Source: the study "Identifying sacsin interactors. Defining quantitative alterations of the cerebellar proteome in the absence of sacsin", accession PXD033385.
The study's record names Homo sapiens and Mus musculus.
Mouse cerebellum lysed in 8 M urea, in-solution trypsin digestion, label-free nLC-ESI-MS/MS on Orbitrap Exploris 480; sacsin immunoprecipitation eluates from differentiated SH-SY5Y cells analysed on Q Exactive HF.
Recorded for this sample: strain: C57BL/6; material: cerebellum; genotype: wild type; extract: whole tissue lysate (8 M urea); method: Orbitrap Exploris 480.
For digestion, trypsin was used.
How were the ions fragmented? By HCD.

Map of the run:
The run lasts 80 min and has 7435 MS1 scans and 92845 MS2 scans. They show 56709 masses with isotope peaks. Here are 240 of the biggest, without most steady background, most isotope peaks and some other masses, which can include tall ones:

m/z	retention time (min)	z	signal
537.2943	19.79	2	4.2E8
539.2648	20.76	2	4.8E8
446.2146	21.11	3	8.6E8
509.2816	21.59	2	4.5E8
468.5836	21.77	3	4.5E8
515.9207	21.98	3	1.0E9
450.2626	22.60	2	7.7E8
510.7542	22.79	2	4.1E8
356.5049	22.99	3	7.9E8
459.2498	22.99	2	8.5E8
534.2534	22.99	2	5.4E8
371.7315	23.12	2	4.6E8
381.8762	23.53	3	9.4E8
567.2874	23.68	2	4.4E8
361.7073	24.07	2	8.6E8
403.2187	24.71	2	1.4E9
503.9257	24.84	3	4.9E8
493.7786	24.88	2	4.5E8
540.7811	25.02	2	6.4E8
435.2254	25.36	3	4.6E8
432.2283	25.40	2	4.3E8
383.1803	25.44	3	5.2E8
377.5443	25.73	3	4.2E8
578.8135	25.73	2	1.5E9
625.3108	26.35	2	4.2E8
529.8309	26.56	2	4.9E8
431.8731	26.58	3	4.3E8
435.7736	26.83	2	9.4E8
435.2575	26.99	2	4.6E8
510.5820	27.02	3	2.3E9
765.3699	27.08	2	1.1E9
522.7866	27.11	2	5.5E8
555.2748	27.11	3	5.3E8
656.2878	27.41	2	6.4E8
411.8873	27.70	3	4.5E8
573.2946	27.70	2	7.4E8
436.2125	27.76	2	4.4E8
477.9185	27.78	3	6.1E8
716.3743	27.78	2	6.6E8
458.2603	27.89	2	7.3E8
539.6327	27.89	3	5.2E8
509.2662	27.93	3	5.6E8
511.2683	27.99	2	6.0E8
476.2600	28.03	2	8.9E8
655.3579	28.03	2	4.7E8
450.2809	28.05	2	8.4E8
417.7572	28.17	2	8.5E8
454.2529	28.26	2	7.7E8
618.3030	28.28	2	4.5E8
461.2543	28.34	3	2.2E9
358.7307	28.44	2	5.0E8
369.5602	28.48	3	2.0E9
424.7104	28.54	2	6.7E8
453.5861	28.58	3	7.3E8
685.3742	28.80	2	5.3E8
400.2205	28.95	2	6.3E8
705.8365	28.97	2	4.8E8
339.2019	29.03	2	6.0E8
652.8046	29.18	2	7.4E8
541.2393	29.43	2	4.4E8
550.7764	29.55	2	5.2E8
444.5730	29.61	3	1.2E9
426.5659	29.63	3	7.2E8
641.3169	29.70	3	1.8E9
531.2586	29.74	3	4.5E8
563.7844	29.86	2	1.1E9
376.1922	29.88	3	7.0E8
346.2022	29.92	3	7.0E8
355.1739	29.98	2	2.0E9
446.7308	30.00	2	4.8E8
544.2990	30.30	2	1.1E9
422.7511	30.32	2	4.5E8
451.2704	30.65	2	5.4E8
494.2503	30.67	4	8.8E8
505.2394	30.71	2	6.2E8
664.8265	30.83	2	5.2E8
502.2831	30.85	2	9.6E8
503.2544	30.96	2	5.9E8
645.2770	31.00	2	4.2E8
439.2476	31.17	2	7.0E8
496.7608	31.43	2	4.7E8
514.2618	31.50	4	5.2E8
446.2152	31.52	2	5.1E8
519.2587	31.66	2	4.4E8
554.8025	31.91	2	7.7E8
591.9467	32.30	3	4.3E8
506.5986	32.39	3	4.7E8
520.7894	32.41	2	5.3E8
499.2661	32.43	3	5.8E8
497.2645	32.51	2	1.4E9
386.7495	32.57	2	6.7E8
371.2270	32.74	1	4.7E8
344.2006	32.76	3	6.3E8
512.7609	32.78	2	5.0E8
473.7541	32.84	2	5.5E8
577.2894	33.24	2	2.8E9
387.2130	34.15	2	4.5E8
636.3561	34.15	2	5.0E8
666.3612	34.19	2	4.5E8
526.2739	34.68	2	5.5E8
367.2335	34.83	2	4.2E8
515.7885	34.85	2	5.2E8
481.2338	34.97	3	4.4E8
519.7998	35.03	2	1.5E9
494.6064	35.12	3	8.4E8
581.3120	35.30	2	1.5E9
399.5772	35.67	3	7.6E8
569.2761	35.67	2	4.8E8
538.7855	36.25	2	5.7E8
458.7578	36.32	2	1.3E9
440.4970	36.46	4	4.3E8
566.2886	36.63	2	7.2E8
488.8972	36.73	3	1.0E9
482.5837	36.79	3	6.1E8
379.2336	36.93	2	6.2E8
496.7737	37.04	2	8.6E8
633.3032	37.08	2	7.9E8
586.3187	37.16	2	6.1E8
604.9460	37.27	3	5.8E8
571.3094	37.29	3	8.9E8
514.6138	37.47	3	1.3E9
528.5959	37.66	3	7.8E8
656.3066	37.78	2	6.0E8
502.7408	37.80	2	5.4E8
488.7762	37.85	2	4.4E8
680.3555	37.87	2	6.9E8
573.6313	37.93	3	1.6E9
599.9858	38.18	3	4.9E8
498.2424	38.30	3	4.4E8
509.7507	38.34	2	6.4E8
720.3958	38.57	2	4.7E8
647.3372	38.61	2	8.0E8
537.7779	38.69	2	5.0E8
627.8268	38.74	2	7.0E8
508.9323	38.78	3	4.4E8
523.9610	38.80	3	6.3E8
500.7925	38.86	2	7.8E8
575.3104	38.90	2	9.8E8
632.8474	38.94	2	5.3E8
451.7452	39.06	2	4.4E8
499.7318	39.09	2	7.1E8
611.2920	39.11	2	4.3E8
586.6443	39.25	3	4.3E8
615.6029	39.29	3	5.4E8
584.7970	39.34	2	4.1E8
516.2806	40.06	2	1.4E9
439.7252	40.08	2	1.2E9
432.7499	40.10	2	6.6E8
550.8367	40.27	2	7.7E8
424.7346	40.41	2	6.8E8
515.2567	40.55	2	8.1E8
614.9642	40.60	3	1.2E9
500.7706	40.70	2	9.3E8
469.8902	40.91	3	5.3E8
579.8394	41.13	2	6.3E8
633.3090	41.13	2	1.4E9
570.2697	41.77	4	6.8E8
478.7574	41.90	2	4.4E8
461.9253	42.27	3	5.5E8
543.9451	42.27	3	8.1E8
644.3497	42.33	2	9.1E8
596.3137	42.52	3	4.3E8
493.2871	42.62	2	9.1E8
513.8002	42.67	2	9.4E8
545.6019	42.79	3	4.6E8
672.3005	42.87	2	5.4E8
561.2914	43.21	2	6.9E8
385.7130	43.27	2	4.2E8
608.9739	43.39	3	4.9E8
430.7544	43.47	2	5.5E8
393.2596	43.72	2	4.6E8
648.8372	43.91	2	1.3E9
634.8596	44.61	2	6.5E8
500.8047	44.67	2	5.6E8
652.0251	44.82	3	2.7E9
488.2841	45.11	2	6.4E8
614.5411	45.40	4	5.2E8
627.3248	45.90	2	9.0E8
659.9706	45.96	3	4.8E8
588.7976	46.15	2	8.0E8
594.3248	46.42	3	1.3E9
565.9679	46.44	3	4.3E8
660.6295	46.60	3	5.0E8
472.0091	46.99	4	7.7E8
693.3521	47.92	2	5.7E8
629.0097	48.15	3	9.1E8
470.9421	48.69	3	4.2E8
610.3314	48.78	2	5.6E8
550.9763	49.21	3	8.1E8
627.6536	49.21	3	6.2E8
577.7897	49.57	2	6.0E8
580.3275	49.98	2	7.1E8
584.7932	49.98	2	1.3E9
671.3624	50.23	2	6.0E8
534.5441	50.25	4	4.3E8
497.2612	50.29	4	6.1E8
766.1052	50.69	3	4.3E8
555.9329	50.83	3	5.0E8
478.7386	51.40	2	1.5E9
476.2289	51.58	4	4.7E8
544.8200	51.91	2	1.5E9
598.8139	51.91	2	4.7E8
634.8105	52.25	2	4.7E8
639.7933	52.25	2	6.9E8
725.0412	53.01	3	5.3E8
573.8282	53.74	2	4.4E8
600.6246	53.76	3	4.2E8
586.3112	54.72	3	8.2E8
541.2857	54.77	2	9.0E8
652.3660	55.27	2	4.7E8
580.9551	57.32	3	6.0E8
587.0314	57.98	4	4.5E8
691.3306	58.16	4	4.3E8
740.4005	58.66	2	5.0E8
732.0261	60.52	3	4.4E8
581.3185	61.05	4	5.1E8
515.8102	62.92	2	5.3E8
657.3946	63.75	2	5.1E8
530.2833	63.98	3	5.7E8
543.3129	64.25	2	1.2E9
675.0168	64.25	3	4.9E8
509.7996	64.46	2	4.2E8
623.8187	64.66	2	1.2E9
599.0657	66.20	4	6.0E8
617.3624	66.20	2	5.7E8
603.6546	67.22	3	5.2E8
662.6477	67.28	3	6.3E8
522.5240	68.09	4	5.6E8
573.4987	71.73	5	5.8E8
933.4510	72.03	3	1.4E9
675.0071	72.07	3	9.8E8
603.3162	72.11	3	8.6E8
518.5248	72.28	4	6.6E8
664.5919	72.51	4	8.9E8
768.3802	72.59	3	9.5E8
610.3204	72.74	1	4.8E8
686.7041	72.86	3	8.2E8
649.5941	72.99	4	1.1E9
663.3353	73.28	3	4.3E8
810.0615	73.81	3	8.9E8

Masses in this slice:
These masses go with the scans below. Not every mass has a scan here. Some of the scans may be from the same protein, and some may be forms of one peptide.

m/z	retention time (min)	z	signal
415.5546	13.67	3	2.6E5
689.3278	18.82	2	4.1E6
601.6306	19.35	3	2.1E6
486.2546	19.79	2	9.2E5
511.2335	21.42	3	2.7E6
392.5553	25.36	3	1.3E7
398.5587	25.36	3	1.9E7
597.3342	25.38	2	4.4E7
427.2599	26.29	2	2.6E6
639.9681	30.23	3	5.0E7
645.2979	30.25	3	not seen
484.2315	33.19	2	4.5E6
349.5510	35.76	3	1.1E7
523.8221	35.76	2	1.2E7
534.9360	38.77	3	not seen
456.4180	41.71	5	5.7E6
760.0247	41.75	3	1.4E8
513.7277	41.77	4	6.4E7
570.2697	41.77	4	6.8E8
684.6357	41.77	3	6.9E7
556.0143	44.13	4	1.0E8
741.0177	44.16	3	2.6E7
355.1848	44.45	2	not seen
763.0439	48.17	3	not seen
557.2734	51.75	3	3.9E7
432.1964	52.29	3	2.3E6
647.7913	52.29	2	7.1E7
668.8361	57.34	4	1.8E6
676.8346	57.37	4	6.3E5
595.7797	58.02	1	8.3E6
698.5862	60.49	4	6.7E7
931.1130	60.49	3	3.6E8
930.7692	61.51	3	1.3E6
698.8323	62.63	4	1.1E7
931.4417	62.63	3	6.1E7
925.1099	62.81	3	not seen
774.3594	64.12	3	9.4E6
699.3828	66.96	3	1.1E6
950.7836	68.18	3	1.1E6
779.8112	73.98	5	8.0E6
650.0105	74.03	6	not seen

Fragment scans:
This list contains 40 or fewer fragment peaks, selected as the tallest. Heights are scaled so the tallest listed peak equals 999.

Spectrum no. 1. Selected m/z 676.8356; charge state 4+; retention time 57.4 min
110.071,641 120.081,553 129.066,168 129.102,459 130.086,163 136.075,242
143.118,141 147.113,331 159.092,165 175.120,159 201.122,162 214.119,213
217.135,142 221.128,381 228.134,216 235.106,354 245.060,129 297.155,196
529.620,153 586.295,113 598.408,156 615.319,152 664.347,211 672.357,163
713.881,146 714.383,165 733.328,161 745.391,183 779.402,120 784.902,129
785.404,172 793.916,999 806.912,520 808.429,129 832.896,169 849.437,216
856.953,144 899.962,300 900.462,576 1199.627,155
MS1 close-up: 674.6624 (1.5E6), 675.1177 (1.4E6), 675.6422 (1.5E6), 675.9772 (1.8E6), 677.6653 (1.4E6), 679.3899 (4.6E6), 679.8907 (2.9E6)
Fragment matches:
* 120.081 = F immonium
* 175.120 = y1
* 529.620 = y13³⁺
* 586.295 = b5
* 615.319 = y10²⁺
* 733.328 = b6
* 745.391 = y12²⁺
* 784.902 = y13-H2O²⁺
* 785.404 = y13-NH3²⁺
* 793.916 = y13²⁺
* 849.437 = y14-NH3²⁺
Best candidate: IPM(ox)DIM(ox)EQQPFLSDNKPLDRER
How sure: 0.90
Source protein: Electrogenic sodium bicarbonate cotransporter 1 (Slc4a4, O88343)

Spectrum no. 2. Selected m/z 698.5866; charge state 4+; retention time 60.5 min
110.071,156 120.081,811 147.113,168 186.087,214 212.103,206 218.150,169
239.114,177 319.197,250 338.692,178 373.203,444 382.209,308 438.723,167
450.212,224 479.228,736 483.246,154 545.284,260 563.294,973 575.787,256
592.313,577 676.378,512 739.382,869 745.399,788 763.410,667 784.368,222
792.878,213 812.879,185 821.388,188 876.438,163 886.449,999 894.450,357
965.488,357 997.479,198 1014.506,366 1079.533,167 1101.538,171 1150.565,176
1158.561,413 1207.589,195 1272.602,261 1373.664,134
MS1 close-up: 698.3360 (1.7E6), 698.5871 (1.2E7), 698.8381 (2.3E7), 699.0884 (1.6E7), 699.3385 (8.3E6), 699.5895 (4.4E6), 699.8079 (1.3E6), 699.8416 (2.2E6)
Fragment matches:
* 110.071 = H immonium
* 120.081 = F immonium
* 147.113 = y1
* 186.087 = int(AN)
* 212.103 = int(PN)
* 218.150 = y2
* 239.114 = b2
* 319.197 = y3
* 338.692 = b7²⁺
* 373.203 = b8-H2O²⁺
* 382.209 = b8²⁺
* 438.723 = b9-H2O²⁺
* 450.212 = b5
* 479.228 = y4
* 483.246 = b10²⁺
* 545.284 = b6-H2O
* 563.294 = b6
* 575.787 = b12²⁺
* 592.313 = y5
* 676.378 = b7
* 739.382 = y6
* 745.399 = b8-H2O
* 763.410 = b8
* 784.368 = y14-NH3²⁺
* 792.878 = y14²⁺
* 812.879 = y15-NH3²⁺
* 821.388 = y15²⁺
* 876.438 = b9-H2O
* 886.449 = y7
* 894.450 = b9
* 965.488 = b10
* 997.479 = y8-NH3
* 1014.506 = y8
* 1079.533 = b11
* 1101.538 = y9
* 1150.565 = b12
* 1158.561 = y10
* 1207.589 = b13
* 1272.602 = y11
* 1373.664 = y12
Best candidate: HTGPGILSMANAGPNTNGSQFFIC(cam)TAK
How sure: 0.99
Source protein: Peptidyl-prolyl cis-trans isomerase A (Ppia, P17742)

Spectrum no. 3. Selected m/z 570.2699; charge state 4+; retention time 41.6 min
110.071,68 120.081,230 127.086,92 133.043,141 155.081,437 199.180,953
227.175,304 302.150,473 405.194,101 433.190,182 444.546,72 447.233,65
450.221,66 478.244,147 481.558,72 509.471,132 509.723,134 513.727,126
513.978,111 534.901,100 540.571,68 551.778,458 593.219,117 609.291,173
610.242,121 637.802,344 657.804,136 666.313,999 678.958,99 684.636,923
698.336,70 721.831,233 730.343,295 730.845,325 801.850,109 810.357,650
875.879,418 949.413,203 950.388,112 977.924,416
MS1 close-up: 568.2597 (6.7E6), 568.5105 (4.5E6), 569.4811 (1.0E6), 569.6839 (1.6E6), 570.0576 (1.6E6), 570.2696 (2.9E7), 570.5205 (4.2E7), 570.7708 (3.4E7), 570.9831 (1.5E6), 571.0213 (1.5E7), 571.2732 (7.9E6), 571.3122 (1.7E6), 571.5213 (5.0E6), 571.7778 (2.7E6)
Fragment matches:
* 110.071 = H immonium
* 120.081 = F immonium
* 127.086 = int(PG-CO)
* 133.043 = C(cam) immonium
* 155.081 = int(PG)
* 199.180 = a2
* 227.175 = b2
* 302.150 = int(PGF)
* 433.190 = int(PGFM)
* 444.546 = y13³⁺
* 447.233 = y5
* 478.244 = y9²⁺
* 513.727 = y19⁴⁺
* 513.978 = y19⁴⁺+i
* 540.571 = y15³⁺
* 551.778 = y10²⁺
* 593.219 = int(PGFMC(cam))
* 609.291 = y11²⁺
* 637.802 = y12²⁺
* 657.804 = y13-NH3²⁺
* 666.313 = y13²⁺
* 684.636 = y19³⁺
* 698.336 = y7
* 721.831 = y14-NH3²⁺
* 730.343 = y14²⁺
* 730.845 = y14²⁺+i
* 801.850 = y15-NH3²⁺
* 810.357 = y15²⁺
* 875.879 = y16²⁺
* 949.413 = y17²⁺
* 977.924 = y18²⁺
Best candidate: IIPGFMC(cam)QGGDFTRHNGTGGR
How sure: 0.99
Source protein: Peptidyl-prolyl cis-trans isomerase A (Ppia, P17742)

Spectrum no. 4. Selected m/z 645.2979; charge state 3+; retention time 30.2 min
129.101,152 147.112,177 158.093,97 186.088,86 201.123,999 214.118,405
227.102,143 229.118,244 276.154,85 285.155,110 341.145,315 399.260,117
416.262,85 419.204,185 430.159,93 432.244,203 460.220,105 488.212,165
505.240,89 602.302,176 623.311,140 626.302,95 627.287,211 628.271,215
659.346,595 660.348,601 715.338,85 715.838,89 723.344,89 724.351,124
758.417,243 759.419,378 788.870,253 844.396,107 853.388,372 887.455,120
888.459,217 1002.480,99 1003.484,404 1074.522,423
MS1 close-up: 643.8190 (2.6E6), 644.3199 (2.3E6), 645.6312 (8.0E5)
Fragment matches:
* 129.101 = y1-H2O
* 147.112 = y1
* 201.123 = a2
* 229.118 = b2
* 276.154 = y2
* 623.311 = y10²⁺
* 715.338 = y11-H2O²⁺
* 715.838 = y11-NH3²⁺
* 724.351 = y11²⁺
* 788.870 = y12²⁺
* 853.388 = y13²⁺
Best candidate: DLEEW(ox)NQRQSEQVEK
How sure: 0.40
Source protein: Clathrin light chain B (Cltb, Q6IRU5), if the peptide is right

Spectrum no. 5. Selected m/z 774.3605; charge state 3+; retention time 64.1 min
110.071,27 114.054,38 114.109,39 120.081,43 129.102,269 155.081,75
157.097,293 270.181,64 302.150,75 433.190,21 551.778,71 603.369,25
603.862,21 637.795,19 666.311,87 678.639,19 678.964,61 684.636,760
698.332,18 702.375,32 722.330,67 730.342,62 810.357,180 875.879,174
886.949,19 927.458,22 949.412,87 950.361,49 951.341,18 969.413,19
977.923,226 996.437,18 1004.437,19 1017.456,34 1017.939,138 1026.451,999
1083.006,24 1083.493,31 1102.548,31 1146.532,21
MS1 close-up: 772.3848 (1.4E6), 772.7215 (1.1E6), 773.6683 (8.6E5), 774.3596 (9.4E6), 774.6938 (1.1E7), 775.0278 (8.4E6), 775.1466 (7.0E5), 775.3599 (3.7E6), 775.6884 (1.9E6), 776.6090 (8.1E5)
Against scan 3, the neutral mass is about 43.01 Da heavier. The peaks in common include that scan's y10²⁺, y13²⁺, y14²⁺, y15²⁺, y16²⁺, y17²⁺, y18²⁺ and y19³⁺. Shifted by that mass: that scan's b2 to 270.181.
Fragment matches:
* 110.071 = H immonium
* 120.081 = F immonium
* 129.102 = a1
* 155.081 = int(PG)
* 157.097 = b1
* 270.181 = b2
* 302.150 = int(PGF)
* 433.190 = int(PGFM)
* 551.778 = y10²⁺
* 666.311 = y13²⁺
* 684.636 = y19³⁺
* 698.332 = y7
* 722.330 = y20³⁺
* 730.342 = y14²⁺
* 810.357 = y15²⁺
* 875.879 = y16²⁺
* 949.412 = y17²⁺
* 969.413 = y18-NH3²⁺
* 977.923 = y18²⁺
* 1017.939 = y19-NH3²⁺
* 1026.451 = y19²⁺
* 1102.548 = y10
Best candidate: (carb)-IIPGFMC(cam)QGGDFTRHNGTGGR
How sure: 0.85
Source protein: Peptidyl-prolyl cis-trans isomerase A (Ppia, P17742)

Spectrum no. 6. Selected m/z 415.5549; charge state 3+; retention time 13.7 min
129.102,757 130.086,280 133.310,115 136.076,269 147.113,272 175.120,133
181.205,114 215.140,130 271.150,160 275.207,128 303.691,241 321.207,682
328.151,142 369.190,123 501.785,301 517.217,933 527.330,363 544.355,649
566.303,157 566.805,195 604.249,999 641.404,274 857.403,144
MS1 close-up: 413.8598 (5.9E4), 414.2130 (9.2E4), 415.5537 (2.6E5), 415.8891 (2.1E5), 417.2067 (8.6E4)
Fragment matches:
* 129.102 = y1-H2O
* 130.086 = y1-NH3
* 147.113 = y1
* 271.150 = b2
* 321.207 = y5²⁺
* 517.217 = b4
* 527.330 = y4-NH3
* 544.355 = y4
* 604.249 = b5
* 641.404 = y5
Best candidate: NRMDSPQIRK
How sure: 0.99
Source protein: SLIT-ROBO Rho GTPase-activating protein 2 (Srgap2, Q91Z67)

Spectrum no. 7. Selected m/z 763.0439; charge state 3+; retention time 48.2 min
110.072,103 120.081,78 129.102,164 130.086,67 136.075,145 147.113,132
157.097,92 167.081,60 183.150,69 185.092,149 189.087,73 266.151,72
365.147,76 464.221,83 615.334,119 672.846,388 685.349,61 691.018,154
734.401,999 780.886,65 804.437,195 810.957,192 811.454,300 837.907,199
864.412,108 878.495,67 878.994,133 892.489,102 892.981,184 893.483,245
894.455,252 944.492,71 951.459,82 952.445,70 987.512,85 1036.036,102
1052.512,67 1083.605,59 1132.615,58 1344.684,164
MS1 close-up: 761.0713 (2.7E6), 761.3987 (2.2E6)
Fragment matches:
* 120.081 = F immonium
* 189.087 = a2
* 672.846 = y12²⁺
* 691.018 = y19³⁺
* 780.886 = y14²⁺
* 804.437 = y7
* 837.907 = y15²⁺
* 894.455 = y16²⁺
* 987.512 = y18²⁺
* 1036.036 = y19²⁺
* 1132.615 = y10
* 1344.684 = y12
Best candidate: ESPSVLNTDPDAEKPRFASNL
How sure: 0.90
Source protein: Potassium/sodium hyperpolarization-activated cyclic nucleotide-gated channel 1 (Hcn1, O88704)

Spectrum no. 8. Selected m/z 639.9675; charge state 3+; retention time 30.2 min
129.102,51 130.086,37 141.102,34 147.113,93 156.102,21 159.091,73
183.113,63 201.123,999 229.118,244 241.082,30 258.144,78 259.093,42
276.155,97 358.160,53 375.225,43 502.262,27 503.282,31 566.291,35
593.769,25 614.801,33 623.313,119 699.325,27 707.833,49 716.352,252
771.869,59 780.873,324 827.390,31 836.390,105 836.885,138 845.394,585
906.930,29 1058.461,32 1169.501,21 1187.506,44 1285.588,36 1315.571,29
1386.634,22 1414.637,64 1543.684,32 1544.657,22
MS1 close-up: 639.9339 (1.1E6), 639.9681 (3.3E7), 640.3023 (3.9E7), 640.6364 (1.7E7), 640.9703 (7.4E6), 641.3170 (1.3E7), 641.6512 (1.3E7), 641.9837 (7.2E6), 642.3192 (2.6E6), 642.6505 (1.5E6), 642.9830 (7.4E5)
Fragment matches:
* 129.102 = y1-H2O
* 130.086 = y1-NH3
* 147.113 = y1
* 159.091 = W immonium
* 201.123 = a2
* 229.118 = b2
* 241.082 = int(EE-H2O)
* 258.144 = y2-H2O
* 259.093 = int(EE)
* 276.155 = y2
* 358.160 = b3
* 375.225 = y3
* 502.262 = y8²⁺
* 503.282 = y4
* 566.291 = y9²⁺
* 614.801 = y10-NH3²⁺
* 623.313 = y10²⁺
* 707.833 = y11-NH3²⁺
* 716.352 = y11²⁺
* 771.869 = y12-H2O²⁺
* 780.873 = y12²⁺
* 836.390 = y13-H2O²⁺
* 836.885 = y13-NH3²⁺
* 845.394 = y13²⁺
* 1543.684 = b12
Best candidate: DLEEWNQRQSEQVEK
How sure: 0.99
Source protein: Clathrin light chain B (Cltb, Q6IRU5)

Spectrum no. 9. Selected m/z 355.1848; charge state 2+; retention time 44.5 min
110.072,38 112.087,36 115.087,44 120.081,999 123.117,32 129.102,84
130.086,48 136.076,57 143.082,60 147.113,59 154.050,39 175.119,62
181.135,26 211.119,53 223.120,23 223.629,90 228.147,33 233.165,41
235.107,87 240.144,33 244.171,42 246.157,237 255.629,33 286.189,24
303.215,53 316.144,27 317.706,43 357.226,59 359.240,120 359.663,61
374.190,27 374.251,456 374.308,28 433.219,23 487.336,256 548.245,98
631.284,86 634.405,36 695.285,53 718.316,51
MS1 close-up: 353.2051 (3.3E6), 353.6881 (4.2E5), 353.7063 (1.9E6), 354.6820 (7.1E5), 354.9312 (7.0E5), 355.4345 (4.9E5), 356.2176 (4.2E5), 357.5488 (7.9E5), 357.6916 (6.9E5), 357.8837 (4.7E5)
Fragment matches: no ion series assigned
Best candidate: unknown

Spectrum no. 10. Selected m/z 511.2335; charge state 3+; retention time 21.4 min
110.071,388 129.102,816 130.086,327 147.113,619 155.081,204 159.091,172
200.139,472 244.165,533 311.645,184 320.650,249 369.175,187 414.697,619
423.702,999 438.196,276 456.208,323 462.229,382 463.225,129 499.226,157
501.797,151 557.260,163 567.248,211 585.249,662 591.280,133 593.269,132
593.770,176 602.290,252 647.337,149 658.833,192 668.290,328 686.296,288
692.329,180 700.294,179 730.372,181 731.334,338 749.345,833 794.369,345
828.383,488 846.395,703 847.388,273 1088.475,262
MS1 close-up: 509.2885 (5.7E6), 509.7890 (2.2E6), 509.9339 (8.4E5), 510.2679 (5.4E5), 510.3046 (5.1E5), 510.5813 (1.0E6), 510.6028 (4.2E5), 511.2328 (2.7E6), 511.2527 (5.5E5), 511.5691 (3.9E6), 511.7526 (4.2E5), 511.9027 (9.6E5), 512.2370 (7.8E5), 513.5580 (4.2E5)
Fragment matches:
* 129.102 = y1-H2O
* 130.086 = y1-NH3
* 147.113 = y1
* 155.081 = b3-H2O²⁺
* 159.091 = W immonium
* 414.697 = y7-H2O²⁺
* 423.702 = y7²⁺
* 438.196 = b4-H2O
* 456.208 = b4
* 462.229 = y3
* 567.248 = b5-H2O
* 585.249 = b5
* 591.280 = y4
* 668.290 = b6-H2O
* 686.296 = b6
* 692.329 = y5
* 700.294 = int(PGTEWE)
* 731.334 = y6-H2O
* 749.345 = y6
* 828.383 = y7-H2O
* 846.395 = y7
Best candidate: (pyro)-ESKEETPGTEWEK
How sure: 0.70
Source protein: Clathrin light chain B (Cltb, Q6IRU5), if the peptide is right

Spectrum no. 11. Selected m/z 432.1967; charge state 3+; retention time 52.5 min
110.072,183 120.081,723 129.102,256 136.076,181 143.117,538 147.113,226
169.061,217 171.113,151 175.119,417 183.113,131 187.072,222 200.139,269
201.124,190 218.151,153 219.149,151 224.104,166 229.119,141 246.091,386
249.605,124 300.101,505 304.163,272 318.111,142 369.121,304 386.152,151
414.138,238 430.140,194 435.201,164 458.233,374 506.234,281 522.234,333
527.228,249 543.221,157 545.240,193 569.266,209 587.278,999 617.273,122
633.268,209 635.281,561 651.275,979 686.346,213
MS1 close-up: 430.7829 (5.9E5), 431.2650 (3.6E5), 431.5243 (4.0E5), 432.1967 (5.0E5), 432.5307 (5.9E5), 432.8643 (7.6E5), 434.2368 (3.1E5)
Fragment matches:
* 169.061 = b2-H2O
* 175.119 = y1
* 187.072 = b2
* 300.101 = b3-H2O
* 304.163 = y2
* 318.111 = b3
* 458.233 = y4-CH4SO
* 522.234 = y4
* 527.228 = b5-H2O
* 545.240 = b5
* 587.278 = y5-CH4SO
* 633.268 = y5-H2O
* 651.275 = y5
* 686.346 = y6-CH4SO
Best candidate: EGMNIVEAM(ox)ER
How sure: 0.95
Source protein: Peptidyl-prolyl cis-trans isomerase A (Ppia, P17742)

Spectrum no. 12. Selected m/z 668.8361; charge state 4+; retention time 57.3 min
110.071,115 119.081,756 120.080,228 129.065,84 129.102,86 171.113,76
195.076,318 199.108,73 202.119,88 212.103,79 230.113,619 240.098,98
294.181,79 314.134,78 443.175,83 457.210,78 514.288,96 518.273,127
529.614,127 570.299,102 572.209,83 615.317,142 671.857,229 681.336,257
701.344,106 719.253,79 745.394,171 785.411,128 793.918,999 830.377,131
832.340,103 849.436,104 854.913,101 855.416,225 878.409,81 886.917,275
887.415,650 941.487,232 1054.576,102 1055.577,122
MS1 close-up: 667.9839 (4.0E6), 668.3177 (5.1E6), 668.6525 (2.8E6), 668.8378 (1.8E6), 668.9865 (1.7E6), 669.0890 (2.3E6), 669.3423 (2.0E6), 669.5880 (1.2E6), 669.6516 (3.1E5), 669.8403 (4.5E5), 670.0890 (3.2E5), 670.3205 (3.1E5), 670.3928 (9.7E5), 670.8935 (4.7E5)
Relative to scan 1, the neutral mass is about 32.00 Da lighter. Shared peaks include that scan's y10²⁺, y12²⁺, y13²⁺ and y13³⁺. Shifted by that mass: scan 1's b6 to 701.344.
Fragment matches:
* 120.080 = F immonium
* 457.210 = b4
* 514.288 = y8²⁺
* 529.614 = y13³⁺
* 570.299 = b5
* 615.317 = y10²⁺
* 671.857 = y11²⁺
* 701.344 = b6
* 745.394 = y12²⁺
* 785.411 = y6
* 793.918 = y13²⁺
* 830.377 = b7
* 849.436 = y14-NH3²⁺
Best candidate: IPMDIMEQQPFLSDNKPLDRER
How sure: 0.90
Source protein: Electrogenic sodium bicarbonate cotransporter 1 (Slc4a4, O88343)
Probable second peptide in the scan: TQPTDEEM(ox)LFIYSHFK (3+), giving b2 230.113, y2 294.181, y4 518.273, y5 681.336, y7 941.487, y8 1054.576

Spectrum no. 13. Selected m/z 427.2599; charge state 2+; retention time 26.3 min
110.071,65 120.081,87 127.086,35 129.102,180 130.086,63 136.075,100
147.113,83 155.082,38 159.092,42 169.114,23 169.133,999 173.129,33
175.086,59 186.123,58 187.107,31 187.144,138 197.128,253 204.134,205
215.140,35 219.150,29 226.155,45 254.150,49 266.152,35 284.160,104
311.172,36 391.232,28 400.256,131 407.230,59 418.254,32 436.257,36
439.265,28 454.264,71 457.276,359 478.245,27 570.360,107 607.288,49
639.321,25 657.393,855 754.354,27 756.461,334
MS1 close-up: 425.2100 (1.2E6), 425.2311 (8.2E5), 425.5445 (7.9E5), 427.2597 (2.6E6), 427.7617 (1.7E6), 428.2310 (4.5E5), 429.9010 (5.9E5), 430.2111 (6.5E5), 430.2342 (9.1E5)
Fragment matches:
* 127.086 = int(GP-CO)
* 129.102 = y1-H2O
* 130.086 = y1-NH3
* 147.113 = y1
* 155.082 = int(GP)
* 169.133 = a2
* 186.123 = y2-H2O
* 187.107 = y2-NH3
* 197.128 = b2
* 204.134 = y2
* 254.150 = int(GPV)
* 266.152 = b3-H2O
* 284.160 = b3
* 311.172 = int(GPVG)
* 400.256 = y4
* 418.254 = precursor-H2O²⁺
* 436.257 = b5-H2O
* 454.264 = b5
* 457.276 = y5
* 570.360 = y6
* 657.393 = y7
* 756.461 = y8
Best candidate: PVSIGPVGK
How sure: 0.99
Source protein: Breast carcinoma-amplified sequence 1 homolog (Bcas1, Q80YN3)

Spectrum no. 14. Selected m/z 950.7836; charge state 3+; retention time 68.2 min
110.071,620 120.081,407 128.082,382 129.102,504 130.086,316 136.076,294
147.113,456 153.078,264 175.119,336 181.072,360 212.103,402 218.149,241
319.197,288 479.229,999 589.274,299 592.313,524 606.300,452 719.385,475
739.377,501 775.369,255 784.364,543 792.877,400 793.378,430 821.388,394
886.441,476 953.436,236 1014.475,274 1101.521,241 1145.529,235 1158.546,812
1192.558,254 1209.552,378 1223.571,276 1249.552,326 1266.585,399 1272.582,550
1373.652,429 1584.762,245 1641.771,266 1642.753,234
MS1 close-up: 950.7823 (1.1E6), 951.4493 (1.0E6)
Fragment matches:
* 110.071 = H immonium
* 120.081 = F immonium
* 129.102 = y1-H2O
* 130.086 = y1-NH3
* 147.113 = y1
* 153.078 = a1
* 181.072 = b1
* 212.103 = int(PN)
* 218.149 = y2
* 319.197 = y3
* 479.229 = y4
* 592.313 = y5
* 606.300 = b6
* 719.385 = b7
* 739.377 = y6
* 784.364 = y14-NH3²⁺
* 792.877 = y14²⁺
* 793.378 = y14²⁺+i
* 821.388 = y15²⁺
* 886.441 = y7
* 1158.546 = y10
* 1209.552 = b12
* 1249.552 = b13-NH3
* 1266.585 = b13
* 1373.652 = y12
* 1584.762 = y14
* 1641.771 = y15
Best candidate: (carb)-HTGPGILSM(ox)ANAGPNTNGSQFFIC(cam)TAK
How sure: 0.35
Source protein: Peptidyl-prolyl cis-trans isomerase A (Ppia, P17742), if the peptide is right

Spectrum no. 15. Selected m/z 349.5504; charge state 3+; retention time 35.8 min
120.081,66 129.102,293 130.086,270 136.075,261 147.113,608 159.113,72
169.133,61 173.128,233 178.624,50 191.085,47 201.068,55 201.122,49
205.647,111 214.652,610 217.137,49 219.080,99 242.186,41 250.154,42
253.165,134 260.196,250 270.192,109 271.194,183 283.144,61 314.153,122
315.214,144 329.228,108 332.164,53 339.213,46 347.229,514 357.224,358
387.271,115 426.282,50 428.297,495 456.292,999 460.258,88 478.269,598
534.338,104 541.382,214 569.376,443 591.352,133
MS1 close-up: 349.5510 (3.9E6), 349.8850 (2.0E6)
Fragment matches:
* 129.102 = y1-H2O
* 130.086 = y1-NH3
* 147.113 = y1
* 173.128 = int(SL-CO)
* 191.085 = int(MS-CO)
* 201.068 = int(MS-H2O)
* 201.122 = int(SL)
* 219.080 = int(MS)
* 242.186 = y2-H2O
* 253.165 = b2-NH3
* 260.196 = y2
* 270.192 = b2
* 314.153 = int(LMS-H2O)
* 329.228 = a3
* 332.164 = int(LMS)
* 339.213 = b3-H2O
* 347.229 = y3
* 357.224 = b3
* 428.297 = a4
* 456.292 = b4
* 460.258 = y4-H2O
* 478.269 = y4
* 541.382 = a5
* 569.376 = b5
* 591.352 = y5
Best candidate: LRSVLMSLK
How sure: 0.99
Source protein: Clathrin light chain B (Cltb, Q6IRU5)

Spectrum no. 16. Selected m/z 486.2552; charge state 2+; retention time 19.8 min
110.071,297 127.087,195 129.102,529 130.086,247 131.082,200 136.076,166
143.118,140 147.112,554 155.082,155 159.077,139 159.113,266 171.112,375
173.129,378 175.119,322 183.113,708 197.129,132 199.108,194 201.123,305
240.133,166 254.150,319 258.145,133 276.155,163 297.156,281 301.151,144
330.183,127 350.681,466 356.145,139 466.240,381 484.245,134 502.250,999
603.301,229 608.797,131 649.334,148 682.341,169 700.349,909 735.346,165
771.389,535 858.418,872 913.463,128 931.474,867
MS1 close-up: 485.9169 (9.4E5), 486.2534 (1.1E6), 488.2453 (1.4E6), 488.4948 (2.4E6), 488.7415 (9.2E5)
Fragment matches:
* 129.102 = y1-H2O
* 130.086 = y1-NH3
* 131.082 = int(SA-CO)
* 147.112 = y1
* 159.077 = int(SA)
* 171.112 = int(PT-CO)
* 173.129 = a2
* 183.113 = b2-H2O
* 199.108 = int(PT)
* 201.123 = b2
* 254.150 = b3-H2O
* 258.145 = y2-H2O
* 276.155 = y2
* 350.681 = y6²⁺
* 356.145 = int(PEE)
* 484.245 = y4-H2O
* 502.250 = y4
* 603.301 = y5
* 682.341 = y6-H2O
* 700.349 = y6
* 771.389 = y7
* 858.418 = y8
Best candidate: ISAPTPEEK
How sure: 0.99
Source protein: Cytohesin-1 (Cyth1, Q9QX11)

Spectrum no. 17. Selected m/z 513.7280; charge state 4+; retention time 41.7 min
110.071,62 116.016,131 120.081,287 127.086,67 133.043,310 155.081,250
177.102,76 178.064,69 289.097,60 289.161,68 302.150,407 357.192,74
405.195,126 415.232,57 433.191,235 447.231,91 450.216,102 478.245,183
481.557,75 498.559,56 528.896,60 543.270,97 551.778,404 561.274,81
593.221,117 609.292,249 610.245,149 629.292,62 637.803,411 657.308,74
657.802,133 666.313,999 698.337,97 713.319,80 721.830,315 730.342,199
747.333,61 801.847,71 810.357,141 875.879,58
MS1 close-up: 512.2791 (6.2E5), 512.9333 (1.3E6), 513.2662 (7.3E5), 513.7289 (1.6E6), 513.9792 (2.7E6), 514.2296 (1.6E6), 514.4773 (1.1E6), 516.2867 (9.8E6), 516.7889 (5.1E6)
Compared with scan 3, the neutral mass is about 226.17 Da lighter. The two peak together, so the shorter may have broken off the longer in the ion source. Recurring here: scan 3's y9²⁺, y10²⁺, y11²⁺, y12²⁺, y13²⁺, y14²⁺, y15²⁺ and y16²⁺.
Fragment matches:
* 110.071 = H immonium
* 120.081 = F immonium
* 127.086 = a2
* 133.043 = C(cam) immonium
* 155.081 = b2
* 289.097 = int(C(cam)Q)
* 289.161 = y3
* 302.150 = b3
* 405.195 = a4
* 433.191 = b4
* 447.231 = y5
* 478.245 = y9²⁺
* 551.778 = y10²⁺
* 561.274 = y6
* 593.221 = b5
* 609.292 = y11²⁺
* 629.292 = y12-NH3²⁺
* 637.803 = y12²⁺
* 657.308 = y13-H2O²⁺
* 657.802 = y13-NH3²⁺
* 666.313 = y13²⁺
* 698.337 = y7
* 721.830 = y14-NH3²⁺
* 730.342 = y14²⁺
* 801.847 = y15-NH3²⁺
* 810.357 = y15²⁺
* 875.879 = y16²⁺
Best candidate: PGFMC(cam)QGGDFTRHNGTGGR
How sure: 0.99
Source protein: Peptidyl-prolyl cis-trans isomerase A (Ppia, P17742)

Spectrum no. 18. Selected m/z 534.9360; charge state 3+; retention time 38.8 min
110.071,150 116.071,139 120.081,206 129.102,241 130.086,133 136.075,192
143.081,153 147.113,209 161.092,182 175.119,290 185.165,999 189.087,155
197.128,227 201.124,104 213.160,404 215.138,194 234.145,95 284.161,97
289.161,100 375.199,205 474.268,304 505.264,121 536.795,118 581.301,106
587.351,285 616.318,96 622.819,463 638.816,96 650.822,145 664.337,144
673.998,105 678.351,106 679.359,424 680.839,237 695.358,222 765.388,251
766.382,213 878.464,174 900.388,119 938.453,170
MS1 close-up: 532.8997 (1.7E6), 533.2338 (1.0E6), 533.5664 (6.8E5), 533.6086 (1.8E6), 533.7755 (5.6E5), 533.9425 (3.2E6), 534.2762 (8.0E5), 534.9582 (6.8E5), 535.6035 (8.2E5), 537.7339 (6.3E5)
Fragment matches:
* 129.102 = y1-H2O
* 130.086 = y1-NH3
* 147.113 = y1
* 215.138 = a2
* 234.145 = y2
* 505.264 = y5
* 581.301 = b5-H2O
* 616.318 = y12²⁺
* 680.839 = y13²⁺
* 938.453 = b8-H2O
Best candidate: ELEARLEDAAAEASK
How sure: 0.90
Source protein: Serine/threonine-protein kinase MRCK beta (Cdc42bpb, Q7TT50)

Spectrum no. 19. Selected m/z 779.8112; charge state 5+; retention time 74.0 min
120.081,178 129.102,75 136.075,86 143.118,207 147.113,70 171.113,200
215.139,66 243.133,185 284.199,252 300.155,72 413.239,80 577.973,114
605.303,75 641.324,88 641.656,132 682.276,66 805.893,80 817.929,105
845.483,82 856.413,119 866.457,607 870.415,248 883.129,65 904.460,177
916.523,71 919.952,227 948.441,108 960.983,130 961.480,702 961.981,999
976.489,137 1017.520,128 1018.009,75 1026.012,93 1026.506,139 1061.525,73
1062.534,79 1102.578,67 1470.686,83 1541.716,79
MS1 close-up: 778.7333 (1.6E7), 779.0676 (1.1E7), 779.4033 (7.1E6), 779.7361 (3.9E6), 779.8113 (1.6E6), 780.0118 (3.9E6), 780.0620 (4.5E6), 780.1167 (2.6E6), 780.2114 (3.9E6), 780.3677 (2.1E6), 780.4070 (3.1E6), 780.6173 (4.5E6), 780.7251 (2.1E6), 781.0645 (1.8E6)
Fragment matches:
* 120.081 = F immonium
* 129.102 = y1-H2O
* 147.113 = y1
* 171.113 = y3²⁺
* 413.239 = int(DLIA)
* 577.973 = y15³⁺
* 805.893 = b14²⁺
* 817.929 = y14²⁺
* 866.457 = y15²⁺
* 870.415 = b15²⁺
* 919.952 = b16²⁺
* 976.489 = b17²⁺
* 1017.520 = b18-NH3²⁺
Best candidate: DRHDLIAGIDEFLDEVIVLPPGEWDPTIRIEPPK
How sure: 0.90
Source protein: Electrogenic sodium bicarbonate cotransporter 1 (Slc4a4, O88343)
Probable second peptide in the scan: EVAAFAQFGSDLDAATQQLLSR (3+), giving b3 300.155, y7 845.483, y8 916.523, y10 1102.578

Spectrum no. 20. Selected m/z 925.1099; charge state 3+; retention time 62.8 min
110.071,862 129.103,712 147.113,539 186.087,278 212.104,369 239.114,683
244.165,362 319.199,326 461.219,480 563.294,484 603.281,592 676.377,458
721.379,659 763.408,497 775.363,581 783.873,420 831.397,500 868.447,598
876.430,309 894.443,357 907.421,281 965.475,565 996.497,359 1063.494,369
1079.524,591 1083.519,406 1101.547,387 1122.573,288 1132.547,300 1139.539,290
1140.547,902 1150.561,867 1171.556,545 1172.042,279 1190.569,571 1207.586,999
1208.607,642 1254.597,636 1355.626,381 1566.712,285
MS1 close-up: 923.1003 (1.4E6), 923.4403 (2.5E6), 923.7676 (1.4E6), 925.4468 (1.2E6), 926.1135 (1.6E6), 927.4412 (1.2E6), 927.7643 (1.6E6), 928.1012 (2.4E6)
Fragment matches: no ion series assigned
Best candidate: none found

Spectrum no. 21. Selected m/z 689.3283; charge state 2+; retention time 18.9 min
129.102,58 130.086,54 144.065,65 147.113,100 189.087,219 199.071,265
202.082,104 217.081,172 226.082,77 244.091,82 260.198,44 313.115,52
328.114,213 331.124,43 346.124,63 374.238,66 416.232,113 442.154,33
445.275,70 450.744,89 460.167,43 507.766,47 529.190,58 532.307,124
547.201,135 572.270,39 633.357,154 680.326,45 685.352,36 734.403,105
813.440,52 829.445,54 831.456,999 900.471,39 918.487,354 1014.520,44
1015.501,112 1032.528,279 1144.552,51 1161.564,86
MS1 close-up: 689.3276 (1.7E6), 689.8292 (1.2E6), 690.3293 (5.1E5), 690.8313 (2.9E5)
Fragment matches:
* 129.102 = y1-H2O
* 130.086 = y1-NH3
* 147.113 = y1
* 189.087 = a2
* 199.071 = b2-H2O
* 202.082 = int(NS)
* 217.081 = b2
* 226.082 = int(EN-H2O)
* 244.091 = int(EN)
* 260.198 = y2
* 313.115 = int(ENS-H2O)
* 328.114 = b3-H2O
* 331.124 = int(ENS)
* 346.124 = b3
* 374.238 = y3
* 416.232 = y8²⁺
* 442.154 = b4-H2O
* 445.275 = y4
* 450.744 = y9-H2O²⁺
* 460.167 = b4
* 507.766 = y10-H2O²⁺
* 529.190 = b5-H2O
* 532.307 = y5
* 547.201 = b5
* 572.270 = int(PTTSAN)
* 633.357 = y6
* 680.326 = precursor-H2O²⁺
* 734.403 = y7
* 813.440 = y8-H2O
* 831.456 = y8
* 900.471 = y9-H2O
* 918.487 = y9
* 1014.520 = y10-H2O
* 1015.501 = y10-NH3
* 1032.528 = y10
* 1144.552 = y11-NH3
* 1161.564 = y11
Best candidate: DTENSPTTSANLK
How sure: 0.99
Source protein: Breast carcinoma-amplified sequence 1 homolog (Bcas1, Q80YN3)

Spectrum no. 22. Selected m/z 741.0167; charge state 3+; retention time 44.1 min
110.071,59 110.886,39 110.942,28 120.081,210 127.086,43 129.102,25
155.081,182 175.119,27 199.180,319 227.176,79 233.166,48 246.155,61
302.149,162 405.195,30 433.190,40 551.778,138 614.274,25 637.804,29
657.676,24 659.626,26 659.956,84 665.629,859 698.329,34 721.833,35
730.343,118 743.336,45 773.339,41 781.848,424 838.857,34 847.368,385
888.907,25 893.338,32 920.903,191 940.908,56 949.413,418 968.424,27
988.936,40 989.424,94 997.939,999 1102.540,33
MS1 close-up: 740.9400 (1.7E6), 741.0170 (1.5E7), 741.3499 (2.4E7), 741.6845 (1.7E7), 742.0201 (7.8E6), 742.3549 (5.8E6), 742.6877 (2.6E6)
Compared with scan 3, this peptide measures about 57.02 Da lighter. Shared peaks include that scan's b2, y7, y10²⁺, y12²⁺ and y14²⁺. Moved by the same mass, divided by the ion's charge: scan 3's y15²⁺ to 781.848, y16²⁺ to 847.368, y17²⁺ to 920.903, y18²⁺ to 949.413, y19³⁺ to 665.629.
Fragment matches:
* 110.071 = H immonium
* 120.081 = F immonium
* 127.086 = int(PG-CO)
* 155.081 = int(PG)
* 175.119 = y1
* 199.180 = a2
* 227.176 = b2
* 302.149 = int(PGF)
* 433.190 = int(PGFM)
* 551.778 = y10²⁺
* 637.804 = y12²⁺
* 665.629 = y19³⁺
* 698.329 = y7
* 721.833 = y14-NH3²⁺
* 730.343 = y14²⁺
* 773.339 = y15-NH3²⁺
* 781.848 = y15²⁺
* 838.857 = y16-NH3²⁺
* 847.368 = y16²⁺
* 920.903 = y17²⁺
* 940.908 = y18-NH3²⁺
* 949.413 = y18²⁺
* 988.936 = y19-H2O²⁺
* 989.424 = y19-NH3²⁺
* 997.939 = y19²⁺
* 1102.540 = y10
Best candidate: IIPGFMCQGGDFTRHNGTGGR
How sure: 0.99
Source protein: Peptidyl-prolyl cis-trans isomerase A (Ppia, P17742)

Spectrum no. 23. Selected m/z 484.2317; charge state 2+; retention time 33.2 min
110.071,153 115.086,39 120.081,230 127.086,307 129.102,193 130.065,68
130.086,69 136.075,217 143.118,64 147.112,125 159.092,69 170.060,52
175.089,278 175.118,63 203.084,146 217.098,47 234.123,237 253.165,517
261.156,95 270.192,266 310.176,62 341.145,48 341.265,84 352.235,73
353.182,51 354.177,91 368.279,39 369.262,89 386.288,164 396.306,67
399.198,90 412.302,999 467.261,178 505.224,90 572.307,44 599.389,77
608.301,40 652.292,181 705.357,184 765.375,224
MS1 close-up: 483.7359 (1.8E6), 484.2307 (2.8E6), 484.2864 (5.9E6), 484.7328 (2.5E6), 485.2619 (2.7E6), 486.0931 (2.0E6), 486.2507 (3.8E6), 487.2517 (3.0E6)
Fragment matches:
* 120.081 = F immonium
* 129.102 = y1-H2O
* 130.086 = y1-NH3
* 147.112 = y1
* 175.089 = a2
* 203.084 = b2
* 261.156 = y2
* 505.224 = y4
* 652.292 = y5
* 765.375 = y6
Best candidate: AMLFDENK
How sure: 0.99
Source protein: Serine/threonine-protein kinase MRCK beta (Cdc42bpb, Q7TT50)

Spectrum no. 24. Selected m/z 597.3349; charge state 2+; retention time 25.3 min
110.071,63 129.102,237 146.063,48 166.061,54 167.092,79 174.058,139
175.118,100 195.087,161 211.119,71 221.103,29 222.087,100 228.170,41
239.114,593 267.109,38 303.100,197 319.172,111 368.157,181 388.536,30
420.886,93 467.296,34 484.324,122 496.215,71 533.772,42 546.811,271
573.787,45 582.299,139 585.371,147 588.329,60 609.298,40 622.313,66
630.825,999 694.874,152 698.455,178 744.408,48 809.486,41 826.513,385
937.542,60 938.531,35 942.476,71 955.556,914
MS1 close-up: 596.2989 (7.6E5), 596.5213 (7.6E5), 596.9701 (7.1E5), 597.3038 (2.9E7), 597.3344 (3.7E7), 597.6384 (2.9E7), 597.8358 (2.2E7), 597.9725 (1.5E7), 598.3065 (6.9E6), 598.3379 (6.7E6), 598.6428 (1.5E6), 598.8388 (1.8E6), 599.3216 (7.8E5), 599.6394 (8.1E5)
Fragment matches:
* 110.071 = H immonium
* 175.118 = y1
* 211.119 = a2
* 221.103 = b2-H2O
* 239.114 = b2
* 267.109 = int(HE)
* 368.157 = b3
* 467.296 = y4-NH3
* 484.324 = y4
* 496.215 = b4
* 546.811 = y9²⁺
* 585.371 = y5
* 588.329 = precursor-H2O²⁺
* 609.298 = b5
* 698.455 = y6
* 809.486 = y7-NH3
* 826.513 = y7
* 937.542 = y8-H2O
* 938.531 = y8-NH3
* 955.556 = y8
Best candidate: THEQLTPLVR
How sure: 0.99
Source protein: Apolipoprotein A-II (Apoa2, P09813)

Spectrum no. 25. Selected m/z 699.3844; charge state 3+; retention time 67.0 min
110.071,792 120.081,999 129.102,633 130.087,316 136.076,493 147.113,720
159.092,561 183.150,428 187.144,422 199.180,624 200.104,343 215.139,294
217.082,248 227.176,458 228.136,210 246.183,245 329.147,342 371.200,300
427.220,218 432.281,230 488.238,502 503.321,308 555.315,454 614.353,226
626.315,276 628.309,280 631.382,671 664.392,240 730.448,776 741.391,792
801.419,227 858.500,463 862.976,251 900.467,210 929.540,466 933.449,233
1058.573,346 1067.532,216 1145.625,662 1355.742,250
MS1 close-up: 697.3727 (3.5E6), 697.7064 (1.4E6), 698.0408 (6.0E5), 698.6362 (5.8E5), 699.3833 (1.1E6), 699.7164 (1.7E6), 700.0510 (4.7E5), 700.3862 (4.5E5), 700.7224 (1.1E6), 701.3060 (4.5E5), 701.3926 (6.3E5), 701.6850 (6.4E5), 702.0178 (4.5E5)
Fragment matches:
* 129.102 = y1-H2O
* 130.087 = y1-NH3
* 147.113 = y1
* 159.092 = W immonium
* 199.180 = a2
* 200.104 = int(QA)
* 217.082 = int(SE)
* 227.176 = b2
* 228.136 = int(QV)
* 246.183 = y2
* 329.147 = int(EQA)
* 427.220 = int(PLSE)
* 432.281 = y4
* 503.321 = y5
* 555.315 = b5
* 614.353 = y6-NH3
* 626.315 = int(PLSEAQ)
* 631.382 = y6
* 730.448 = y7
* 741.391 = b6
* 858.500 = y8
* 929.540 = y9
* 1058.573 = y10
* 1145.625 = y11
* 1355.742 = y13
Best candidate: LLEQAWPLSEAQVQASVVK
How sure: 0.99
Source protein: Treacle protein (Tcof1, O08784)

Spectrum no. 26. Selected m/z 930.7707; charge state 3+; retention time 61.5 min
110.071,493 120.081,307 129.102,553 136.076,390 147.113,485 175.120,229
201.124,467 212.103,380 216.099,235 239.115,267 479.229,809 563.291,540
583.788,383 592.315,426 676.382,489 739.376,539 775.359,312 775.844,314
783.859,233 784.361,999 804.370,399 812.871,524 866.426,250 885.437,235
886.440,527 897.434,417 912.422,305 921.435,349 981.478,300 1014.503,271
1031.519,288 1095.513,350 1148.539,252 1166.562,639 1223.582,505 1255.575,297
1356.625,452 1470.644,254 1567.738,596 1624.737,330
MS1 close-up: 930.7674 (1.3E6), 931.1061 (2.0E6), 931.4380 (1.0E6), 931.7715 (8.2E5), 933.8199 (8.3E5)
Compared with scan 2, the neutral mass is about 1.03 Da lighter. Shared peaks include scan 2's b6, b7, y1, y4, y5, y6, y7 and y8.
Fragment matches:
* 110.071 = H immonium
* 120.081 = F immonium
* 129.102 = y1-H2O
* 147.113 = y1
* 201.124 = y2-NH3
* 212.103 = int(PN)
* 216.099 = int(NT)
* 239.115 = b2
* 479.229 = y4
* 563.291 = b6
* 583.788 = b12²⁺
* 592.315 = y5
* 676.382 = b7
* 739.376 = y6
* 775.359 = y14-H2O²⁺
* 775.844 = y14-NH3²⁺
* 784.361 = y14²⁺
* 804.370 = y15-NH3²⁺
* 812.871 = y15²⁺
* 886.440 = y7
* 981.478 = b10
* 1014.503 = y8
* 1031.519 = b11-CH4SO
* 1095.513 = b11
* 1148.539 = b12-H2O
* 1166.562 = b12
* 1223.582 = b13
* 1255.575 = y11
* 1356.625 = y12
* 1470.644 = y13
* 1567.738 = y14
* 1624.737 = y15
Best candidate: HTGPGILSM(ox)ANAGPNTN(-nh3)GSQFFIC(cam)TAK
How sure: 0.65
Source protein: Peptidyl-prolyl cis-trans isomerase A (Ppia, P17742), if the peptide is right

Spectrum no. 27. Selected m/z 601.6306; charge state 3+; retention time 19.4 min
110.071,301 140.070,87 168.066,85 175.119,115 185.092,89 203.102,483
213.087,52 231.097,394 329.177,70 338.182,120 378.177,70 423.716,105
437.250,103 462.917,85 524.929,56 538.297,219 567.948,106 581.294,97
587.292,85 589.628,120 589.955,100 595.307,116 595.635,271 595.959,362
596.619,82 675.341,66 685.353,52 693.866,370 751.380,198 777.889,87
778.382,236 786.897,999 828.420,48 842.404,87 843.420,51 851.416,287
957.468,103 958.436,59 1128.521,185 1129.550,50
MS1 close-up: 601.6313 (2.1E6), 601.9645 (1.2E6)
Fragment matches:
* 110.071 = H immonium
* 175.119 = y1
* 203.102 = a2
* 213.087 = b2-H2O
* 231.097 = b2
* 329.177 = y5-H2O²⁺
* 338.182 = y2
* 423.716 = y7²⁺
* 437.250 = y3
* 538.297 = y4
* 567.948 = y15³⁺
* 595.635 = precursor-H2O³⁺
* 595.959 = precursor-NH3³⁺
* 685.353 = y12-NH3²⁺
* 693.866 = y12²⁺
* 751.380 = y13²⁺
* 777.889 = y14-H2O²⁺
* 778.382 = y14-NH3²⁺
* 786.897 = y14²⁺
* 828.420 = b8
* 842.404 = y15-H2O²⁺
* 851.416 = y15²⁺
* 957.468 = b9
* 958.436 = y8-NH3
* 1128.521 = b11
Best candidate: TEADGRVVEGNHTVYR
How sure: 0.99
Source protein: Cytohesin-1 (Cyth1, Q9QX11)

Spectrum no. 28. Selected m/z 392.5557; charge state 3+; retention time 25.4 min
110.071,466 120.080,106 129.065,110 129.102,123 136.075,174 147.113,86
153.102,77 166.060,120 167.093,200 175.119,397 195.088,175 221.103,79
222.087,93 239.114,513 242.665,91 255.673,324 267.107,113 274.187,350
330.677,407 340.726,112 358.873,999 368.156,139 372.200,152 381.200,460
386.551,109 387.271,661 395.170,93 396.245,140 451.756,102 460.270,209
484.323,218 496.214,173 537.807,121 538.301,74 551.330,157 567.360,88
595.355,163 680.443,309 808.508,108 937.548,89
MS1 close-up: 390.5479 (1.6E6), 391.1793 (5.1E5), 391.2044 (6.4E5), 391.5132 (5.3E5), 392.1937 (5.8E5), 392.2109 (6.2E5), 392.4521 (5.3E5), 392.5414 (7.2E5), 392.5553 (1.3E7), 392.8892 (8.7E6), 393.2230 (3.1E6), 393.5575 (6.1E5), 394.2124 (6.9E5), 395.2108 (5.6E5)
Against scan 24, this peptide measures about 18.01 Da lighter. Recurring here: scan 24's b2, b3, b4, y1 and y4. Shifted by that mass, divided by the ion's charge: that scan's y5 to 567.360, y6 to 680.443, y7 to 808.508, y8 to 937.548, y9²⁺ to 537.807.
Fragment matches:
* 110.071 = H immonium
* 175.119 = y1
* 221.103 = b2-H2O
* 239.114 = b2
* 242.665 = y4²⁺
* 267.107 = int(HE)
* 274.187 = y2
* 340.726 = y6²⁺
* 358.873 = y9³⁺
* 368.156 = b3
* 386.551 = precursor-H2O³⁺
* 387.271 = y3
* 396.245 = y7-NH3²⁺
* 460.270 = y8-H2O²⁺
* 484.323 = y4
* 496.214 = b4
* 537.807 = y9²⁺
* 567.360 = y5
* 680.443 = y6
* 808.508 = y7
* 937.548 = y8
Best candidate: THEQLT(-h2o)PLVR
How sure: 0.90
Source protein: Apolipoprotein A-II (Apoa2, P09813)

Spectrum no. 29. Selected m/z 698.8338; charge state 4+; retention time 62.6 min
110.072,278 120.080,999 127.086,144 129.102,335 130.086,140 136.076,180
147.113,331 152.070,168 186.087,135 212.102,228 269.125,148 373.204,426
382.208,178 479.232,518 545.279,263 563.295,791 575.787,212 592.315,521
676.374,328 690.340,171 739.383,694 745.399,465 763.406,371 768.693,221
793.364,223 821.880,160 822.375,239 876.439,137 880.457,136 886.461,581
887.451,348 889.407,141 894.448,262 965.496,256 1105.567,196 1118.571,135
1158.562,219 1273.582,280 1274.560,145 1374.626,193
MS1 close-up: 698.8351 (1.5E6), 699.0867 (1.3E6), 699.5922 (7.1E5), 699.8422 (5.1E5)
Against scan 2, this peptide measures about 0.99 Da heavier. Recurring here: scan 2's b10, b12²⁺, y1, y4, y5, y6, y7 and y10. Shifted by that mass, divided by the ion's charge: scan 2's y11 to 1273.582, y12 to 1374.626, y14²⁺ to 793.364, y15²⁺ to 821.880.
Fragment matches:
* 110.072 = H immonium
* 120.080 = F immonium
* 129.102 = y1-H2O
* 130.086 = y1-NH3
* 147.113 = y1
* 186.087 = int(AN)
* 212.102 = int(PN)
* 269.125 = int(GPN)
* 373.204 = b8-H2O²⁺
* 382.208 = b8²⁺
* 479.232 = y4
* 545.279 = b6-H2O
* 563.295 = b6
* 575.787 = b12²⁺
* 592.315 = y5
* 676.374 = b7
* 739.383 = y6
* 745.399 = b8-H2O
* 763.406 = b8
* 793.364 = y14²⁺
* 821.880 = y15²⁺
* 822.375 = y15²⁺+i
* 876.439 = b9-H2O
* 886.461 = y7
* 894.448 = b9
* 965.496 = b10
* 1158.562 = y10
* 1273.582 = y11
* 1374.626 = y12
Best candidate: HTGPGILSMANAGPNTN(deam)GSQFFIC(cam)TAK
How sure: 0.95
Source protein: Peptidyl-prolyl cis-trans isomerase A (Ppia, P17742)

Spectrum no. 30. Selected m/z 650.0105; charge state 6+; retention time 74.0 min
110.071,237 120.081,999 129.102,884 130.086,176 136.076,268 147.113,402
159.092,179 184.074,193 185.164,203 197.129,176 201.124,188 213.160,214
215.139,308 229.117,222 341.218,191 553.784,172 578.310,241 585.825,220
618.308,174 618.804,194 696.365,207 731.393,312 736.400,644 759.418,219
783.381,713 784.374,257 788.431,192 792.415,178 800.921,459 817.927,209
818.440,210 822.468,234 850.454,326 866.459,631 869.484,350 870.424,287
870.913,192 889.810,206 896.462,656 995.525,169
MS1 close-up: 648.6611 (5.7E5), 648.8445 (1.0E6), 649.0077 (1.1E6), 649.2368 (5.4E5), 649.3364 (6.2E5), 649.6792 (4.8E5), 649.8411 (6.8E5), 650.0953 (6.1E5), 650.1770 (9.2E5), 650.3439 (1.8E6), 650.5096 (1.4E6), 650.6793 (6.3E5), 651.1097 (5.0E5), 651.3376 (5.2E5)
Same neutral mass as scan 19, in a different charge state and at about the same time. Recurring here: scan 19's b15²⁺, y1, y14²⁺ and y15²⁺.
Fragment matches:
* 110.071 = H immonium
* 120.081 = F immonium
* 129.102 = y1-H2O
* 130.086 = y1-NH3
* 147.113 = y1
* 159.092 = W immonium
* 341.218 = y3
* 553.784 = b10²⁺
* 618.308 = b11²⁺
* 618.804 = b11²⁺+i
* 817.927 = y14²⁺
* 866.459 = y15²⁺
* 870.424 = b15²⁺
Best candidate: DRHDLIAGIDEFLDEVIVLPPGEWDPTIRIEPPK
How sure: 0.60
Source protein: Electrogenic sodium bicarbonate cotransporter 1 (Slc4a4, O88343), if the peptide is right

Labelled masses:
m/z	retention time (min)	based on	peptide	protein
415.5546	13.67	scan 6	NRMDSPQIRK	Srgap2
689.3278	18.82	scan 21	DTENSPTTSANLK	Bcas1
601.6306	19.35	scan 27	TEADGRVVEGNHTVYR	Cyth1
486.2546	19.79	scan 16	ISAPTPEEK	Cyth1
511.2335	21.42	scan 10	(pyro)-ESKEETPGTEWEK (uncertain)	Cltb, if the peptide is right
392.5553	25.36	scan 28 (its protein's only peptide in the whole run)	THEQLT(-h2o)PLVR	Apoa2 (rests on one peptide)
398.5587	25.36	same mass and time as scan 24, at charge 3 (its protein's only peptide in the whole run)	THEQLTPLVR	Apoa2 (rests on one peptide)
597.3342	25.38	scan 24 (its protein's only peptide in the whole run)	THEQLTPLVR	Apoa2 (rests on one peptide)
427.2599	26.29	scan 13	PVSIGPVGK	Bcas1
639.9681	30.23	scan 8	DLEEWNQRQSEQVEK	Cltb
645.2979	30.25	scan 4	DLEEW(ox)NQRQSEQVEK (only a guess)	Cltb, if the peptide is right
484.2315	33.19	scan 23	AMLFDENK	Cdc42bpb
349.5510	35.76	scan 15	LRSVLMSLK	Cltb
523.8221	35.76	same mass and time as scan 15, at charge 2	LRSVLMSLK	Cltb
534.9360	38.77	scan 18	ELEARLEDAAAEASK	Cdc42bpb
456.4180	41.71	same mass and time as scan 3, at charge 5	IIPGFMC(cam)QGGDFTRHNGTGGR	Ppia
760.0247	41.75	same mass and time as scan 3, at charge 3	IIPGFMC(cam)QGGDFTRHNGTGGR	Ppia
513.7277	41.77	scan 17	PGFMC(cam)QGGDFTRHNGTGGR	Ppia
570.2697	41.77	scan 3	IIPGFMC(cam)QGGDFTRHNGTGGR	Ppia
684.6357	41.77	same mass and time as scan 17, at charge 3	PGFMC(cam)QGGDFTRHNGTGGR	Ppia
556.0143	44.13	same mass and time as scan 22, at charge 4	IIPGFMCQGGDFTRHNGTGGR	Ppia
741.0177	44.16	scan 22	IIPGFMCQGGDFTRHNGTGGR	Ppia
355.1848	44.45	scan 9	unknown	-
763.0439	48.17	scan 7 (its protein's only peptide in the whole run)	ESPSVLNTDPDAEKPRFASNL	Hcn1 (rests on one peptide)
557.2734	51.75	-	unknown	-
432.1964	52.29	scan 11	EGMNIVEAM(ox)ER	Ppia
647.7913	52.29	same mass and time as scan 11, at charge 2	EGMNIVEAM(ox)ER	Ppia
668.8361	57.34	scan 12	IPMDIMEQQPFLSDNKPLDRER	Slc4a4
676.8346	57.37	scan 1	IPM(ox)DIM(ox)EQQPFLSDNKPLDRER	Slc4a4
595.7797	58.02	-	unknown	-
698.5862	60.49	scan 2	HTGPGILSMANAGPNTNGSQFFIC(cam)TAK	Ppia
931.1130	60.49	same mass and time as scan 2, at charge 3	HTGPGILSMANAGPNTNGSQFFIC(cam)TAK	Ppia
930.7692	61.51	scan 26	HTGPGILSM(ox)ANAGPNTN(-nh3)GSQFFIC(cam)TAK (uncertain)	Ppia, if the peptide is right
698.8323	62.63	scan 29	HTGPGILSMANAGPNTN(deam)GSQFFIC(cam)TAK	Ppia
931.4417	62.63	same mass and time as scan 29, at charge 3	HTGPGILSMANAGPNTN(deam)GSQFFIC(cam)TAK	Ppia
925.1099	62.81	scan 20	unknown	-
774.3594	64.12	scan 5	(carb)-IIPGFMC(cam)QGGDFTRHNGTGGR	Ppia
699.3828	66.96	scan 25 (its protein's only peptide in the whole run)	LLEQAWPLSEAQVQASVVK	Tcof1 (rests on one peptide)
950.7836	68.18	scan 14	(carb)-HTGPGILSM(ox)ANAGPNTNGSQFFIC(cam)TAK (only a guess)	Ppia, if the peptide is right
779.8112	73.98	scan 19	DRHDLIAGIDEFLDEVIVLPPGEWDPTIRIEPPK	Slc4a4
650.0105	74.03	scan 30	DRHDLIAGIDEFLDEVIVLPPGEWDPTIRIEPPK (uncertain)	Slc4a4, if the peptide is right

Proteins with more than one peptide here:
- Scans 1, 12 and 19: 2 peptides of Electrogenic sodium bicarbonate cotransporter 1 (Slc4a4, O88343). These scans cover residues 362-395 and 1047-1068 of its 1079 residues. Scan 30 may belong here too.
- Scans 2, 3, 5, 11, 17, 22 and 29: 4 peptides of Peptidyl-prolyl cis-trans isomerase A (Ppia, P17742). These scans cover residues 56-76, 92-118 and 134-144 of its 164 residues. Scans 14 and 26 may belong here too.
- Scans 8 and 15: 2 peptides of Clathrin light chain B (Cltb, Q6IRU5). These scans cover residues 135-149 and 215-223 of its 229 residues. Scans 4 and 10 may belong here too.
- Scans 13 and 21: 2 peptides of Breast carcinoma-amplified sequence 1 homolog (Bcas1, Q80YN3). These scans cover residues 356-368 and 623-631 of its 633 residues.
- Scans 16 and 27: 2 peptides of Cytohesin-1 (Cyth1, Q9QX11). These scans cover residues 341-365 of its 398 residues.
- Scans 18 and 23: 2 peptides of Serine/threonine-protein kinase MRCK beta (Cdc42bpb, Q7TT50). These scans cover residues 628-642 and 767-774 of its 1713 residues.